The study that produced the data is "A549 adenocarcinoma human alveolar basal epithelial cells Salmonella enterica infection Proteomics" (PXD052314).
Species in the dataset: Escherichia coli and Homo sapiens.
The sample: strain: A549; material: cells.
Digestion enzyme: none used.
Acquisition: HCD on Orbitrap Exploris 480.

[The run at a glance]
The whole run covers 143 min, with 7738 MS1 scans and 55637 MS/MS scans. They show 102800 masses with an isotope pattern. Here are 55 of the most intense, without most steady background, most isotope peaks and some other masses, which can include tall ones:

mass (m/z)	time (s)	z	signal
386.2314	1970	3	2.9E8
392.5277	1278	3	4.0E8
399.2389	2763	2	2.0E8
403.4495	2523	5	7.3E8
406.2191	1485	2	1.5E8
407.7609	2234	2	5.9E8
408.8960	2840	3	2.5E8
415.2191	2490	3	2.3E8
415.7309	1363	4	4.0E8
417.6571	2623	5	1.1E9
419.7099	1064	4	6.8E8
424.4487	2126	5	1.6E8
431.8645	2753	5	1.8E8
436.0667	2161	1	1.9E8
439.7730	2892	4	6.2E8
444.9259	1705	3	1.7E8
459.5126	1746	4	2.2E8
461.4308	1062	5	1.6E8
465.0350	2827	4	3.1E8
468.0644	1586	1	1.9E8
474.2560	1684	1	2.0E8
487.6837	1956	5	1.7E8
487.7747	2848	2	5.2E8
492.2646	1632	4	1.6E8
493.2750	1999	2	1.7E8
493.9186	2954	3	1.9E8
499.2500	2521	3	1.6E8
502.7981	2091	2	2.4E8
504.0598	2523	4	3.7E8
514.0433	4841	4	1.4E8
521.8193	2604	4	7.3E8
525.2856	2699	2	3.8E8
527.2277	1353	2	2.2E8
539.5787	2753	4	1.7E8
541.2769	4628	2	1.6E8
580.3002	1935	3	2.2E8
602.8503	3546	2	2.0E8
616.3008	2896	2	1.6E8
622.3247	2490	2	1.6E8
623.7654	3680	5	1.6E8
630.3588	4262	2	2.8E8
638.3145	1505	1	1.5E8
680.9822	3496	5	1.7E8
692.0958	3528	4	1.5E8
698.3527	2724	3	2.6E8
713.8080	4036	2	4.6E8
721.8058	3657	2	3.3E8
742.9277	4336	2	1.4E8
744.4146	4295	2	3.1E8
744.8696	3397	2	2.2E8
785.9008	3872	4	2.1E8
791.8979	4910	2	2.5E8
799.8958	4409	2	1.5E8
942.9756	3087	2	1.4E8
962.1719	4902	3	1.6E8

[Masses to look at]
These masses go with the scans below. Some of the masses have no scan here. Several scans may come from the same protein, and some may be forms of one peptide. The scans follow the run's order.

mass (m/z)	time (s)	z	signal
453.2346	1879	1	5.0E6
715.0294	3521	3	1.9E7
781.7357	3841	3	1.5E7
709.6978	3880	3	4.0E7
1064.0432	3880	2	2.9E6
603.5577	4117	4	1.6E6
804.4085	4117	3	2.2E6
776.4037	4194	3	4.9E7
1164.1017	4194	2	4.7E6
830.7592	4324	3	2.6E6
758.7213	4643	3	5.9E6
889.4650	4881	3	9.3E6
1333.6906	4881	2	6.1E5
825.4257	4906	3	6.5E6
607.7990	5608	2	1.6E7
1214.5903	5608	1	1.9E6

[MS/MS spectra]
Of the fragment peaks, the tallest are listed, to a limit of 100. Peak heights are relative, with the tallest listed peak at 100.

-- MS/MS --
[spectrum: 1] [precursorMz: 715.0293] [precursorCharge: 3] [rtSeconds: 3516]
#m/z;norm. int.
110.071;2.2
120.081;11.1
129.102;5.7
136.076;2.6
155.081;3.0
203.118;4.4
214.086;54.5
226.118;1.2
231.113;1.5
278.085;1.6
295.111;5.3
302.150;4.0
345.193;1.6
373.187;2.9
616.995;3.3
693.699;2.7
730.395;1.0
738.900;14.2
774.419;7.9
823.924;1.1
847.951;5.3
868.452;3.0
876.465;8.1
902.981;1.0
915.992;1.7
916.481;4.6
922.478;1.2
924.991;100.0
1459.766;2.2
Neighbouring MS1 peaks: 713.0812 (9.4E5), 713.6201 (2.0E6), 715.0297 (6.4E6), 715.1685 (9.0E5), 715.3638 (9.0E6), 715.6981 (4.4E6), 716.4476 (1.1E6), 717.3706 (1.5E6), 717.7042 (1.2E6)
Assignments: 922.478 = y8+; 738.900 = y13++; 774.419 = y14++ +A; 847.951 = y15++ +F; 876.465 = y16++ +G; 924.991 = y17++ +P; 616.995 = y17+++; 295.111 = b2+ +FM[Oxidation]; 1459.766 = y13-NH3+; 915.992 = y17-H2O++; 916.481 = y17-NH3++; 231.113 = b2-CH4SO+; 693.699 = p-CH4SO+++; 155.081 = internal PG; 302.150 = internal PGF; 373.187 = internal PGFA; 120.081 = F immonium; 136.076 = Y immonium
ID: FM[Oxidation]PGFAPLTSRGSQQYRAL, probability 90%

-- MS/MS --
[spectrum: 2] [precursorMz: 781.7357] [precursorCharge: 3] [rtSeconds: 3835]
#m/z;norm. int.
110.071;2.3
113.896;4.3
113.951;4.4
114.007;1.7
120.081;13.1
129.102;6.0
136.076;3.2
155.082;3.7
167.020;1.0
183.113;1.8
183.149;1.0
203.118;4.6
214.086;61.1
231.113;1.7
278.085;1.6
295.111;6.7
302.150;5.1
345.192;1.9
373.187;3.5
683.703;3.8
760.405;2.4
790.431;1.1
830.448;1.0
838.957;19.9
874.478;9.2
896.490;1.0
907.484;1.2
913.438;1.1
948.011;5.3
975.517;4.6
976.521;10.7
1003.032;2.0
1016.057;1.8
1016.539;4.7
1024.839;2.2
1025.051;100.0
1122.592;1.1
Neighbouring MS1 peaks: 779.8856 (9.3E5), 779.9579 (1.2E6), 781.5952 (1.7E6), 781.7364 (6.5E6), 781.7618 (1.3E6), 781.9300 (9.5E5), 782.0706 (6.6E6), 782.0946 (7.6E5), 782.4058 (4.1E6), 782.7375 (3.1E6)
Against scan 1, the neutral mass is about 200.12 Da heavier. The peaks in common include that scan's b2+. Moved by the same mass, divided by the ion's charge: scan 1's y8+ to 1122.592 (y10+ here), y13++ to 838.957 (y15++ here), y14++ to 874.478 (y16++ here), y15++ to 948.011 (y17++ here), y16++ to 976.521 (y18++ here).
Assignments: 1122.592 = y10+; 790.431 = y14++; 838.957 = y15++ +P; 874.478 = y16++ +A; 948.011 = y17++ +F; 976.521 = y18++ +G; 1025.051 = y19++ +P; 683.703 = y19+++; 295.111 = b2+ +FM[Oxidation]; 830.448 = y15-NH3++; 1016.539 = y19-NH3++; 231.113 = b2-CH4SO+; 760.405 = p-CH4SO+++; 155.082 = internal PG; 302.150 = internal PGF; 373.187 = internal PGFA; 120.081 = F immonium; 136.076 = Y immonium
ID: FM[Oxidation]PGFAPLTSRGSQQYRALTV, probability 90%

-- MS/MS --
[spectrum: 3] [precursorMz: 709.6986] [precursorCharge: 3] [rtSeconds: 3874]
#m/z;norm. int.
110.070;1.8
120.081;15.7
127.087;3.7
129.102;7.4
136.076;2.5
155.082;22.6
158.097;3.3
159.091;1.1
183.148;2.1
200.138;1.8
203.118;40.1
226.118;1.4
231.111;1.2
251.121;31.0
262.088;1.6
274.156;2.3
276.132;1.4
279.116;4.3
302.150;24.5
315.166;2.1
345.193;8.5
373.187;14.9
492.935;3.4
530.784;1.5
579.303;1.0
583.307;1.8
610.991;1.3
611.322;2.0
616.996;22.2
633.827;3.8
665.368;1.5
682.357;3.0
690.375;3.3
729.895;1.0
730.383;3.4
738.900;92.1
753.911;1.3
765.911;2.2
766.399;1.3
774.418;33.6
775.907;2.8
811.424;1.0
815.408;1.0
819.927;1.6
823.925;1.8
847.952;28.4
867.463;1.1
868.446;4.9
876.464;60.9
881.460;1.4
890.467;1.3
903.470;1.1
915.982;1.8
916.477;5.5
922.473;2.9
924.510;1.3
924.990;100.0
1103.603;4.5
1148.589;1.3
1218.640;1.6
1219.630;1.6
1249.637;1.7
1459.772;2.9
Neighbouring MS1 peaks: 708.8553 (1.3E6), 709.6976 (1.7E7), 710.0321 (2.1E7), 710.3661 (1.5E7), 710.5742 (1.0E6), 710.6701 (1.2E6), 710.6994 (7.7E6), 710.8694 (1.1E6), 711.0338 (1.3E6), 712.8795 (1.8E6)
Compared with scan 1, the neutral mass is about 15.99 Da lighter. Shared peaks include scan 1's y8+, y13++, y14++, y15++, y16++, y17++ and y17+++. Moved by the same mass: that scan's b2+ to 279.116.
Assignments: 922.473 = y8+; 583.307 = y10++ +SR; 633.827 = y11++ +T; 690.375 = y12++ +L; 738.900 = y13++ +P; 774.418 = y14++ +A; 847.952 = y15++ +F; 876.464 = y16++ +G; 924.990 = y17++ +P; 616.996 = y17+++; 279.116 = b2+ +FM; 530.784 = y9-H2O++; 1148.589 = y10-NH3+; 1249.637 = y11-NH3+; 1459.772 = y13-NH3+; 729.895 = y13-H2O++; 730.383 = y13-NH3++; 765.911 = y14-NH3++; 867.463 = y16-H2O++; 915.982 = y17-H2O++; 916.477 = y17-NH3++; 251.121 = a2+; 127.087 = internal PG-CO; 155.082 = internal PG; 276.132 = internal GFA; 302.150 = internal PGF; 373.187 = internal PGFA; 120.081 = F immonium; 136.076 = Y immonium
ID: FMPGFAPLTSRGSQQYRAL, probability 99%

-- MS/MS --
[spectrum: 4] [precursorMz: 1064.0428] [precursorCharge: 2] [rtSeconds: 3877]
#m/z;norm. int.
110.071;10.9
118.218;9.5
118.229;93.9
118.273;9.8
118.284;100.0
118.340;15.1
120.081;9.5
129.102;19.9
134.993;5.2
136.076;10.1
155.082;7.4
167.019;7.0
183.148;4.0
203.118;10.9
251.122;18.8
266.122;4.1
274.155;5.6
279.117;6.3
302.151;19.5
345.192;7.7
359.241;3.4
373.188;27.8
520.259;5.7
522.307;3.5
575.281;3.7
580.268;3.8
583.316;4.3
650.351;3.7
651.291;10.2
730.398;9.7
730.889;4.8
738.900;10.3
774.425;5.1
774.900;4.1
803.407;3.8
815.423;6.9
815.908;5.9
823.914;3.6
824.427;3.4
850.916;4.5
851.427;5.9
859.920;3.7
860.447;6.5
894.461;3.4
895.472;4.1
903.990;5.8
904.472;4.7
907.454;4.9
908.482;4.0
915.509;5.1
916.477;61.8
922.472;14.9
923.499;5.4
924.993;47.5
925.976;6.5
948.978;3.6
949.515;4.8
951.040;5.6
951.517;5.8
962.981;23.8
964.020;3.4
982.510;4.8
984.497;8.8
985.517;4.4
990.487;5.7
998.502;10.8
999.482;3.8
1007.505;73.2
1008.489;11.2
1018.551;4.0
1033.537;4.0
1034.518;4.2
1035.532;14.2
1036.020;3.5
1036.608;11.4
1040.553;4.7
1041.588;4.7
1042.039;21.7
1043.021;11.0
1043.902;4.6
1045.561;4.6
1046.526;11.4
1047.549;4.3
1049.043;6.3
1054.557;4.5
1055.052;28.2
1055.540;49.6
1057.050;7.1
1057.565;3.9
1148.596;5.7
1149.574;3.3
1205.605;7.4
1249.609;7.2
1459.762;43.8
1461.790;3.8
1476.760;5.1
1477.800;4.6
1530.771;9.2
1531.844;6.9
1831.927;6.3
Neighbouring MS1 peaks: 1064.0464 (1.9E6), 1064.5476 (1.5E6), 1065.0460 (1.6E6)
Same neutral mass as scan 3, in a different charge state and at about the same time. The peaks in common include scan 3's b2+, y8+, y10++, y13++, y14++ and y17++.
Assignments: 359.241 = y3+ +RAL; 522.307 = y4+ +Y; 650.351 = y5+ +Q; 922.472 = y8+ +GSQ; 583.316 = y10++ +SR; 738.900 = y13++ +PLT; 774.425 = y14++ +A; 924.993 = y17++ +PGF; 279.117 = b2+ +FM; 580.268 = b5+ +PGF; 651.291 = b6+ +A; 1205.605 = b11+; 803.407 = b15++; 962.981 = b17++ +YR; 998.502 = b18++ +A; 904.472 = y8-H2O+; 1148.596 = y10-NH3+; 1249.609 = y11-NH3+; 1459.762 = y13-NH3+; 730.398 = y13-NH3++; 1831.927 = y17-NH3+; 916.477 = y17-NH3++; 251.122 = a2+; 1055.052 = p-H2O++; 1055.540 = p-NH3++; 302.151 = internal PGF; 345.192 = internal TSR; 373.188 = internal PGFA; 120.081 = F immonium; 136.076 = Y immonium
ID: FMPGFAPLTSRGSQQYRAL, probability 99%

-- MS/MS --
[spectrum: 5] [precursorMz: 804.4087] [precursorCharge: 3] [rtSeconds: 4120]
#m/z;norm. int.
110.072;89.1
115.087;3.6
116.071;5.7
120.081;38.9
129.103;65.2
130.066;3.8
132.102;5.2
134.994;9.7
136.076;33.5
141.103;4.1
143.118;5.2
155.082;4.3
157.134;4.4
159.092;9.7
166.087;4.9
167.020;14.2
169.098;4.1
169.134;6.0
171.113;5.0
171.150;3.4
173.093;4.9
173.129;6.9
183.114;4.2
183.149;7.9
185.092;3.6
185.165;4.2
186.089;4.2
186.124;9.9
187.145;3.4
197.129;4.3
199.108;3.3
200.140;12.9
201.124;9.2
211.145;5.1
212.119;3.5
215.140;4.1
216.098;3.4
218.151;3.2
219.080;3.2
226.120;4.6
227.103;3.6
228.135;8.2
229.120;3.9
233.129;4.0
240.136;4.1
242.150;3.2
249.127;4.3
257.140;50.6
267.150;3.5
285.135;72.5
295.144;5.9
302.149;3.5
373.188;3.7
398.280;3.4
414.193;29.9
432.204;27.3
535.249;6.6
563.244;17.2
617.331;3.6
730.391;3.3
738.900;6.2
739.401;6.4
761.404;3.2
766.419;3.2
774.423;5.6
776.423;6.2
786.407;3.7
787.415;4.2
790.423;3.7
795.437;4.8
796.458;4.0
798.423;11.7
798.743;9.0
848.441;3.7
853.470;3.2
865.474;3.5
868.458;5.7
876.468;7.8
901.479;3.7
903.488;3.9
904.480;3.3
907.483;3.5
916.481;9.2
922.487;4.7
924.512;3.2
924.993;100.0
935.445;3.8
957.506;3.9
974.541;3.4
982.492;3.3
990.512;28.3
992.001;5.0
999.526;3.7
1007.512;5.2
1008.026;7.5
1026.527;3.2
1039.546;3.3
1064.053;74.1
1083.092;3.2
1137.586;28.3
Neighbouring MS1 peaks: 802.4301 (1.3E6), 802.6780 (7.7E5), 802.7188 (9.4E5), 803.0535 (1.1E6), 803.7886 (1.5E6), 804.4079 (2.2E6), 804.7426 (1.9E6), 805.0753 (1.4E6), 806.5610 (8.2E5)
Relative to scan 3, this peptide measures about 284.13 Da heavier. The peaks in common include scan 3's y8+, y13++, y14++, y16++ and y17++. Shifted by that mass: that scan's b2+ to 563.244 (b4+ here).
Assignments: 132.102 = y1+ +L; 922.487 = y8+; 738.900 = y13++; 774.423 = y14++ +A; 876.468 = y16++ +GF; 924.993 = y17++ +P; 990.512 = y18++ +M; 1064.053 = y19++ +F; 1137.586 = y20++ +F; 285.135 = b2+ +HF; 432.204 = b3+ +F; 563.244 = b4+ +M; 761.404 = y6-NH3+; 848.441 = y7-NH3+; 904.480 = y8-H2O+; 730.391 = y13-NH3++; 916.481 = y17-NH3++; 414.193 = b3-H2O+; 257.140 = a2+; 535.249 = a4+; 798.743 = p-NH3+++; 141.103 = internal AP-CO; 155.082 = internal PG; 169.098 = internal AP; 183.149 = internal PL-CO; 187.145 = internal LT-CO; 197.129 = internal LT-H2O; 211.145 = internal PL; 215.140 = internal LT; 216.098 = internal SQ; 267.150 = internal FF-CO; 295.144 = internal FF; 302.149 = internal PGF; 373.188 = internal PGFA; 110.072 = H immonium; 120.081 = F immonium; 136.076 = Y immonium; 739.401 = y13++ iso1
ID: HFFMPGFAPLTSRGSQQYRAL, probability 90%

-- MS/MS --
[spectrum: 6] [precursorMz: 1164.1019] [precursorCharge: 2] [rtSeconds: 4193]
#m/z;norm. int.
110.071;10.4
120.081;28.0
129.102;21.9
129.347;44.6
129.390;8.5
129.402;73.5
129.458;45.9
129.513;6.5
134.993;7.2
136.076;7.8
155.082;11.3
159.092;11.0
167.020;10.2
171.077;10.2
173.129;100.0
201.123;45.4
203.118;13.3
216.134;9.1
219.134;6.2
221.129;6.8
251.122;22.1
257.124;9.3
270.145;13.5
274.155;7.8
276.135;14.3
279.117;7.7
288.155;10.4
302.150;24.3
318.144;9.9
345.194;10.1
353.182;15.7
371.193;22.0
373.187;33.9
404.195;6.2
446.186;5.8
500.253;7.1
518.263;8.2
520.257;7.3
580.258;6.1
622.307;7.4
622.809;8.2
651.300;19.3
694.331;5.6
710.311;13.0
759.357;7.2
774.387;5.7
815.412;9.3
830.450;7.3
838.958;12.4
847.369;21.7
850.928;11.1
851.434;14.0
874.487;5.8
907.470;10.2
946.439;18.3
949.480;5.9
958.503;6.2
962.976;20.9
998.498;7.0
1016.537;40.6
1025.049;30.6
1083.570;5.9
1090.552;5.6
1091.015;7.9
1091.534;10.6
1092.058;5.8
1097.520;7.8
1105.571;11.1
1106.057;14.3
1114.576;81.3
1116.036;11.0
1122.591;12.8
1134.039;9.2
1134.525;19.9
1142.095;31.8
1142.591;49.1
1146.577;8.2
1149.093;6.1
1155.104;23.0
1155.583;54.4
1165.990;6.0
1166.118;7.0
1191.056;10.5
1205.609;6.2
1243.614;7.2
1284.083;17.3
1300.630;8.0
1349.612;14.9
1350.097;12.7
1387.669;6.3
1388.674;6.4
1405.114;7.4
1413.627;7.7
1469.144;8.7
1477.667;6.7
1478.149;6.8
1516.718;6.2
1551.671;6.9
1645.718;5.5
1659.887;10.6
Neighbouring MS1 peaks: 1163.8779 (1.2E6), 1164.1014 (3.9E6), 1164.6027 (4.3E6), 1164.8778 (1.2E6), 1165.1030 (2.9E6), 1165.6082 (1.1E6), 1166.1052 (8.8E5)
Against scan 2, the neutral mass is about 16.00 Da lighter. Recurring here: that scan's y10+, y15++, y16++ and y19++. Shifted by that mass: that scan's b2+ to 279.117.
Assignments: 219.134 = y2+ +TV; 1122.591 = y10+; 838.958 = y15++; 874.487 = y16++ +A; 1025.049 = y19++ +PGF; 1090.552 = y20++ +M; 279.117 = b2+ +FM; 580.258 = b5+ +PGF; 651.300 = b6+ +A; 1205.609 = b11+; 962.976 = b17++; 998.498 = b18++ +A; 1105.571 = b20++ +LT; 201.123 = y2-H2O+; 1659.887 = y15-NH3+; 830.450 = y15-NH3++; 1016.537 = y19-NH3++; 622.809 = b12-H2O++; 251.122 = a2+; 1155.104 = p-H2O++; 1155.583 = p-NH3++; 276.135 = internal GFA; 302.150 = internal PGF; 373.187 = internal PGFA; 120.081 = F immonium; 136.076 = Y immonium
ID: FMPGFAPLTSRGSQQYRALTV, probability 90%

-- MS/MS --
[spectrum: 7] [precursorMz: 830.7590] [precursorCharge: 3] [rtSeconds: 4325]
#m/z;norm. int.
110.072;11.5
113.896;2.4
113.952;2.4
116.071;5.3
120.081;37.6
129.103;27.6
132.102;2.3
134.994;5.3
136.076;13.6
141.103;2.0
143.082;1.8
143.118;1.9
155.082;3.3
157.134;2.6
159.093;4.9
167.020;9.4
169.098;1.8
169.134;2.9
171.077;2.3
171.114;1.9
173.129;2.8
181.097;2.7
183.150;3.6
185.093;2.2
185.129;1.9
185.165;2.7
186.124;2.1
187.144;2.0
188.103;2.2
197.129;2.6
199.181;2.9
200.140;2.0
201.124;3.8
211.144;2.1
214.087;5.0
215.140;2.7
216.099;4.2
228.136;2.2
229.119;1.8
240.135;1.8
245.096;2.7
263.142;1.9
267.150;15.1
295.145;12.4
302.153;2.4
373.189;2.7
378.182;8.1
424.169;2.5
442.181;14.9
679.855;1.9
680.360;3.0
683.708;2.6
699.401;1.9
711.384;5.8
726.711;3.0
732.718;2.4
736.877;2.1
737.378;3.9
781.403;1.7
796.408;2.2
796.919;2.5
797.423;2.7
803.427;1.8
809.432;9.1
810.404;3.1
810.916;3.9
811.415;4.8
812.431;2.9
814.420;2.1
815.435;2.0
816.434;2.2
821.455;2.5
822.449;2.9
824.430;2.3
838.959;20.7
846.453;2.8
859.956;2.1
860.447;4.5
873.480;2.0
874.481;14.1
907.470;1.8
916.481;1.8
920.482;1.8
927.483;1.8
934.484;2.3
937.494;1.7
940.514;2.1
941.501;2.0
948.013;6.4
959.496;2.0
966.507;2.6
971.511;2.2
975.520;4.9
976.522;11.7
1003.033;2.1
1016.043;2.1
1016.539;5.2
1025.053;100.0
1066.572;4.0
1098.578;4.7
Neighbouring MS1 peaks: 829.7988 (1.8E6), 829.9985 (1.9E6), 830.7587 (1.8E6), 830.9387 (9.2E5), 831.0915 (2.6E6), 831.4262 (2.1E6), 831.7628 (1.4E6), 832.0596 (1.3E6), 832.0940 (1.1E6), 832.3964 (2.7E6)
Compared with scan 2, the neutral mass is about 147.07 Da heavier. Recurring here: that scan's y15++, y16++, y17++, y18++, y19++ and y19+++. Shifted by that mass: that scan's b2+ to 442.181 (b3+ here).
Assignments: 838.959 = y15++; 874.481 = y16++ +A; 948.013 = y17++ +F; 976.522 = y18++ +G; 1025.053 = y19++ +P; 683.708 = y19+++; 1098.578 = y20++ +M[Oxidation]; 732.718 = y20+++; 295.145 = b2+ +FF; 442.181 = b3+ +M[Oxidation]; 201.124 = y2-H2O+; 1016.043 = y19-H2O++; 1016.539 = y19-NH3++; 1066.572 = y20-CH4SO++; 378.182 = b3-CH4SO+; 424.169 = b3-H2O+; 267.150 = a2+; 809.432 = p-CH4SO+++; 141.103 = internal AP-CO; 155.082 = internal PG; 157.134 = internal AL-CO; 169.098 = internal AP; 183.150 = internal PL-CO; 185.129 = internal AL; 187.144 = internal LT-CO; 188.103 = internal SQ-CO; 197.129 = internal LT-H2O; 211.144 = internal PL; 215.140 = internal LT; 216.099 = internal SQ; 245.096 = internal M[Oxidation]P; 302.153 = internal PGF; 373.189 = internal PGFA; 120.081 = F immonium; 136.076 = Y immonium
ID: FFM[Oxidation]PGFAPLTSRGSQQYRALTV, probability 90%

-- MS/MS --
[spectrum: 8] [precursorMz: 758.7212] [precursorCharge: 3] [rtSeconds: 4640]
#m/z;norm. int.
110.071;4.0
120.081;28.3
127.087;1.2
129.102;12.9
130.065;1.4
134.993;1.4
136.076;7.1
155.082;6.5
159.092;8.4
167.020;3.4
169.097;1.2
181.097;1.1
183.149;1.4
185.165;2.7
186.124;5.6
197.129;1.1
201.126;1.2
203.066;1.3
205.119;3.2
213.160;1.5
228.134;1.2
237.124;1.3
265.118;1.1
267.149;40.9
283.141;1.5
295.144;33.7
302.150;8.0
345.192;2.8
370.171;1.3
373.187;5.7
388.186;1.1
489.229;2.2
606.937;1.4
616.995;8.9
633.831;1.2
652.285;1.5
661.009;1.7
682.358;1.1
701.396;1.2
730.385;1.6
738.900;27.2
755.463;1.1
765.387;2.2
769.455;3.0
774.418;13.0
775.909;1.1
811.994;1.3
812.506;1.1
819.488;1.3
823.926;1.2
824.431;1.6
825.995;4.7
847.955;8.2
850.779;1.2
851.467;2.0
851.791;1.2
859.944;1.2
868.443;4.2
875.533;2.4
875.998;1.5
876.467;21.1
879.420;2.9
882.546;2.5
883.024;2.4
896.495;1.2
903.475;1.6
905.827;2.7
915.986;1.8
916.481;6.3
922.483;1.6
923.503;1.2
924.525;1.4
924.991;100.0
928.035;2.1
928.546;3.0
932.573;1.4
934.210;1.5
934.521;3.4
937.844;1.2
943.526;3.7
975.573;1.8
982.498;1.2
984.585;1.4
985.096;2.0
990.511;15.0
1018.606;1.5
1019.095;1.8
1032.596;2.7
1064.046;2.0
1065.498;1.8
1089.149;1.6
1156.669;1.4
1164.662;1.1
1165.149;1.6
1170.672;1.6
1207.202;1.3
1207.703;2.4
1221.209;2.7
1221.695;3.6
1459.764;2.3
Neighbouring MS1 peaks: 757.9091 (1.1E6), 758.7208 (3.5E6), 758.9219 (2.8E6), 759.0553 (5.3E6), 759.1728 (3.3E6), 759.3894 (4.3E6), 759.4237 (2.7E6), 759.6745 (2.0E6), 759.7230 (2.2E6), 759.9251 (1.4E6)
Compared with scan 5, the neutral mass is about 137.06 Da lighter. Shared peaks include scan 5's y8+, y13++, y14++, y16++, y17++, y18++ and y19++. Moved by the same mass: that scan's b3+ to 295.144 (b2+ here).
Assignments: 922.483 = y8+; 633.831 = y11++ +TSR; 738.900 = y13++ +PL; 774.418 = y14++ +A; 847.955 = y15++ +F; 876.467 = y16++ +G; 924.991 = y17++ +P; 616.995 = y17+++; 990.511 = y18++ +M; 1064.046 = y19++ +F; 295.144 = b2+ +FF; 1459.764 = y13-NH3+; 730.385 = y13-NH3++; 915.986 = y17-H2O++; 916.481 = y17-NH3++; 267.149 = a2+; 127.087 = internal PG-CO; 155.082 = internal PG; 169.097 = internal AP; 302.150 = internal PGF; 373.187 = internal PGFA; 120.081 = F immonium; 136.076 = Y immonium
ID: FFMPGFAPLTSRGSQQYRAL, probability 90%

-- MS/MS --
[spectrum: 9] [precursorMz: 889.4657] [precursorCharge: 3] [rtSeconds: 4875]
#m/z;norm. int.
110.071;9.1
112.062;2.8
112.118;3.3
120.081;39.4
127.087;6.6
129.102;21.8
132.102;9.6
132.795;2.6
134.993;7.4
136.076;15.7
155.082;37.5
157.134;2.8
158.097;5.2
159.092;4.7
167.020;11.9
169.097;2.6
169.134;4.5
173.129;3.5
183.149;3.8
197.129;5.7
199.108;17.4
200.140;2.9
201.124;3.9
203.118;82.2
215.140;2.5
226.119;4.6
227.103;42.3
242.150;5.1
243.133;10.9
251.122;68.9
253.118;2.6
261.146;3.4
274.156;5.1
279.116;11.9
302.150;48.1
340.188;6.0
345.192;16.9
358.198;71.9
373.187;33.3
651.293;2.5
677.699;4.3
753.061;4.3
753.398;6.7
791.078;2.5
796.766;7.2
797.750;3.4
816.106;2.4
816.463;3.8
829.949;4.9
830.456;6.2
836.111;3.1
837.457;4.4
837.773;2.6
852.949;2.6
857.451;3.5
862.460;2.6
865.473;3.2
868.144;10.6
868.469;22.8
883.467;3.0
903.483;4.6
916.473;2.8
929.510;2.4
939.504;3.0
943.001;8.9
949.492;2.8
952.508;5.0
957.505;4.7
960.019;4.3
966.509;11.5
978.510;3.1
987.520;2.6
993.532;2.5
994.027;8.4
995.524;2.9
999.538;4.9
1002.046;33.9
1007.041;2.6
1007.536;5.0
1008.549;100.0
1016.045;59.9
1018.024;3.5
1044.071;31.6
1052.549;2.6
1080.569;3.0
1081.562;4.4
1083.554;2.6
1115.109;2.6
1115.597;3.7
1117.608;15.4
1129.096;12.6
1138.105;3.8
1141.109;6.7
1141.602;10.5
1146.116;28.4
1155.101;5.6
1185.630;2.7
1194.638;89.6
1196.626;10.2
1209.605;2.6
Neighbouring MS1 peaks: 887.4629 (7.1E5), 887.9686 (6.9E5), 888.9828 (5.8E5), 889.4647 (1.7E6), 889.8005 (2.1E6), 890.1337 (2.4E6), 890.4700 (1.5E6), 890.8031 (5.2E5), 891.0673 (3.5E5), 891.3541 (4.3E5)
Compared with scan 6, this peptide measures about 339.19 Da heavier. The peaks in common include that scan's b2+ and b6+. Shifted by that mass, divided by the ion's charge: scan 6's y15++ to 1008.549 (y18++ here), y16++ to 1044.071 (y19++ here), y19++ to 1194.638 (y22++ here).
Assignments: 132.102 = y1+ +L; 261.146 = y2+ +E; 358.198 = y3+ +P; 852.949 = y15++; 903.483 = y16++ +T; 960.019 = y17++ +L; 1008.549 = y18++ +P; 1044.071 = y19++ +A; 1117.608 = y20++ +F; 1146.116 = y21++ +G; 1194.638 = y22++ +P; 796.766 = y22+++; 279.116 = b2+ +FM; 651.293 = b6+; 1155.101 = b21++; 243.133 = y2-H2O+; 340.188 = y3-H2O+; 999.538 = y18-H2O++; 1185.630 = y22-H2O++; 251.122 = a2+; 883.467 = p-H2O+++; 127.087 = internal PG-CO; 155.082 = internal PG; 169.097 = internal AP; 169.134 = internal VP-CO; 173.129 = internal TV-CO; 197.129 = internal VP; 199.108 = internal PE-CO; 201.124 = internal TV; 215.140 = internal LT; 227.103 = internal PE; 302.150 = internal PGF; 373.187 = internal PGFA; 120.081 = F immonium; 136.076 = Y immonium
ID: FMPGFAPLTSRGSQQYRALTVPEL, probability 90%

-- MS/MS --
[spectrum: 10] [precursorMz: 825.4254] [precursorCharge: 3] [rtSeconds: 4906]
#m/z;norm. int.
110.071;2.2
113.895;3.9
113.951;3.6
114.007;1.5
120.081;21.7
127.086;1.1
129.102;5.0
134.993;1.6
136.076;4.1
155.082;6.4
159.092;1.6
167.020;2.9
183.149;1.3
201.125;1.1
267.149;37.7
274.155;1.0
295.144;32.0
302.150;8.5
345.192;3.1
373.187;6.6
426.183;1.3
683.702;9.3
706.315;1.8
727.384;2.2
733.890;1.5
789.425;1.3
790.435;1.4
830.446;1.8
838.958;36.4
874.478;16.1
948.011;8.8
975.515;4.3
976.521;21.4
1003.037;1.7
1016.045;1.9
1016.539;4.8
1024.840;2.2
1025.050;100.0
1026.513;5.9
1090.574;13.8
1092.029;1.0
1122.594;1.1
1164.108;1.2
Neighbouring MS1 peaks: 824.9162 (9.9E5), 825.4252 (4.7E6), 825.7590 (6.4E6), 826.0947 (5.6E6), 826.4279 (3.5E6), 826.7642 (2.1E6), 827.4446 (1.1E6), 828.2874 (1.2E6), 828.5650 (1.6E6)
Compared with scan 7, the neutral mass is about 16.00 Da lighter. Recurring here: scan 7's b2+, y15++, y16++, y17++, y18++, y19++ and y19+++. Shifted by that mass, divided by the ion's charge: scan 7's b3+ to 426.183, y20++ to 1090.574, y20+++ to 727.384.
Assignments: 1122.594 = y10+; 733.890 = y13++ +TSR; 790.435 = y14++ +L; 838.958 = y15++ +P; 874.478 = y16++ +A; 948.011 = y17++ +F; 976.521 = y18++ +G; 1025.050 = y19++ +P; 683.702 = y19+++; 1090.574 = y20++ +M; 727.384 = y20+++; 1164.108 = y21++ +F; 295.144 = b2+ +FF; 426.183 = b3+ +M; 201.125 = y2-H2O+; 830.446 = y15-NH3++; 1016.045 = y19-H2O++; 1016.539 = y19-NH3++; 267.149 = a2+; 127.086 = internal PG-CO; 155.082 = internal PG; 302.150 = internal PGF; 373.187 = internal PGFA; 120.081 = F immonium; 136.076 = Y immonium
ID: FFMPGFAPLTSRGSQQYRALTV, probability 90%

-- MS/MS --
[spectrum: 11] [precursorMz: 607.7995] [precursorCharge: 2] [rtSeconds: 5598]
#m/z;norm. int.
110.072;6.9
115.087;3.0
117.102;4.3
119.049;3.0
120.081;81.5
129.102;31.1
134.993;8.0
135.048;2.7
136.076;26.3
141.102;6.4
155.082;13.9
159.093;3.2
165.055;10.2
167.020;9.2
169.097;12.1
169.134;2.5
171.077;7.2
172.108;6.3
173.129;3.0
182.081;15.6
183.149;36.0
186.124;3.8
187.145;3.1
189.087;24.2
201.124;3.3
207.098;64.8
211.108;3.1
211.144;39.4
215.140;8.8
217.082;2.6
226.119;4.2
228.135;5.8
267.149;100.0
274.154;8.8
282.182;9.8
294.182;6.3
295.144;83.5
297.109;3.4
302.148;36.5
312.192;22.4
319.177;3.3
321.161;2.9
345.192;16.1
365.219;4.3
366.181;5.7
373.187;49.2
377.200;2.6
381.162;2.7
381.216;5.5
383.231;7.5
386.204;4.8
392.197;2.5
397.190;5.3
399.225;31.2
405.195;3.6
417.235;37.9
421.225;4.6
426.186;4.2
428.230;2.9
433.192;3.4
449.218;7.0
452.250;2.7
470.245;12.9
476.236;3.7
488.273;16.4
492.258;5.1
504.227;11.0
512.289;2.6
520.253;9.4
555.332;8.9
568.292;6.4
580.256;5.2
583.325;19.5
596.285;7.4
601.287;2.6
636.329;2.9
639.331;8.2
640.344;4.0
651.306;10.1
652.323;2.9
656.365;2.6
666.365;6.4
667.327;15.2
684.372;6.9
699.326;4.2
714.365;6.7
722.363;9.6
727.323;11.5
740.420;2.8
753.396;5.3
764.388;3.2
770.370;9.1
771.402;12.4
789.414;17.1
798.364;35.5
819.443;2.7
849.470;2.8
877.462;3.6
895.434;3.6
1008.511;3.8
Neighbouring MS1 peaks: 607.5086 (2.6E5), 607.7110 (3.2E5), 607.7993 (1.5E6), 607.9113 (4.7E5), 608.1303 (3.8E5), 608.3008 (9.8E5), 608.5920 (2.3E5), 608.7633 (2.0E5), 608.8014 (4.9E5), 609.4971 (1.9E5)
Assignments: 207.098 = y2+ +TS; 417.235 = y4+ +PL; 488.273 = y5+ +A; 789.414 = y8+ +PGF; 295.144 = b2+ +FF; 426.186 = b3+ +M; 580.256 = b5+ +PG; 727.323 = b6+ +F; 798.364 = b7+ +A; 895.434 = b8+ +P; 1008.511 = b9+ +L; 189.087 = y2-H2O+; 399.225 = y4-H2O+; 771.402 = y8-H2O+; 267.149 = a2+; 770.370 = a7+; 141.102 = internal AP-CO; 155.082 = internal PG; 169.097 = internal AP; 183.149 = internal PL-CO; 187.145 = internal LT-CO; 211.144 = internal PL; 215.140 = internal LT; 282.182 = internal APL; 294.182 = internal PLT-H2O; 302.148 = internal PGF; 312.192 = internal PLT; 373.187 = internal PGFA; 383.231 = internal APLT; 433.192 = internal FMPG; 583.325 = internal PGFAPL; 120.081 = F immonium
ID: FFMPGFAPLTS, probability 99%

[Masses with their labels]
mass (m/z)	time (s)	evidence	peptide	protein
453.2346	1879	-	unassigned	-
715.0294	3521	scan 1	FM[Oxidation]PGFAPLTSRGSQQYRAL	TUBB (or a close relative)
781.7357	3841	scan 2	FM[Oxidation]PGFAPLTSRGSQQYRALTV	TUBB (or a close relative)
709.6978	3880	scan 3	FMPGFAPLTSRGSQQYRAL	TUBB (or a close relative)
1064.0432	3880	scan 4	FMPGFAPLTSRGSQQYRAL	TUBB (or a close relative)
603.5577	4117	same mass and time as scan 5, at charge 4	HFFMPGFAPLTSRGSQQYRAL	TUBB (or a close relative)
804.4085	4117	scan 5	HFFMPGFAPLTSRGSQQYRAL	TUBB (or a close relative)
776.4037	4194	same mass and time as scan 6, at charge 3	FMPGFAPLTSRGSQQYRALTV	TUBB (or a close relative)
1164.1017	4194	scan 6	FMPGFAPLTSRGSQQYRALTV	TUBB (or a close relative)
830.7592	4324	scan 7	FFM[Oxidation]PGFAPLTSRGSQQYRALTV	TUBB (or a close relative)
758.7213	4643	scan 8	FFMPGFAPLTSRGSQQYRAL	TUBB (or a close relative)
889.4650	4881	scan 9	FMPGFAPLTSRGSQQYRALTVPEL	TUBB (or a close relative)
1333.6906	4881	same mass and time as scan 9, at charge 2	FMPGFAPLTSRGSQQYRALTVPEL	TUBB (or a close relative)
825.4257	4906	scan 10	FFMPGFAPLTSRGSQQYRALTV	TUBB (or a close relative)
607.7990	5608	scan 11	FFMPGFAPLTS	TUBB (or a close relative)
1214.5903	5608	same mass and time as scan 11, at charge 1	FFMPGFAPLTS	TUBB (or a close relative)

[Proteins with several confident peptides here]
- Scans 1, 2, 3, 4, 5, 6, 7, 8, 9, 10 and 11: 7 peptides of Tubulin beta chain (TUBB, P07437). These scans cover residues 264-289 of its 444 residues. Each could also come from a close relative.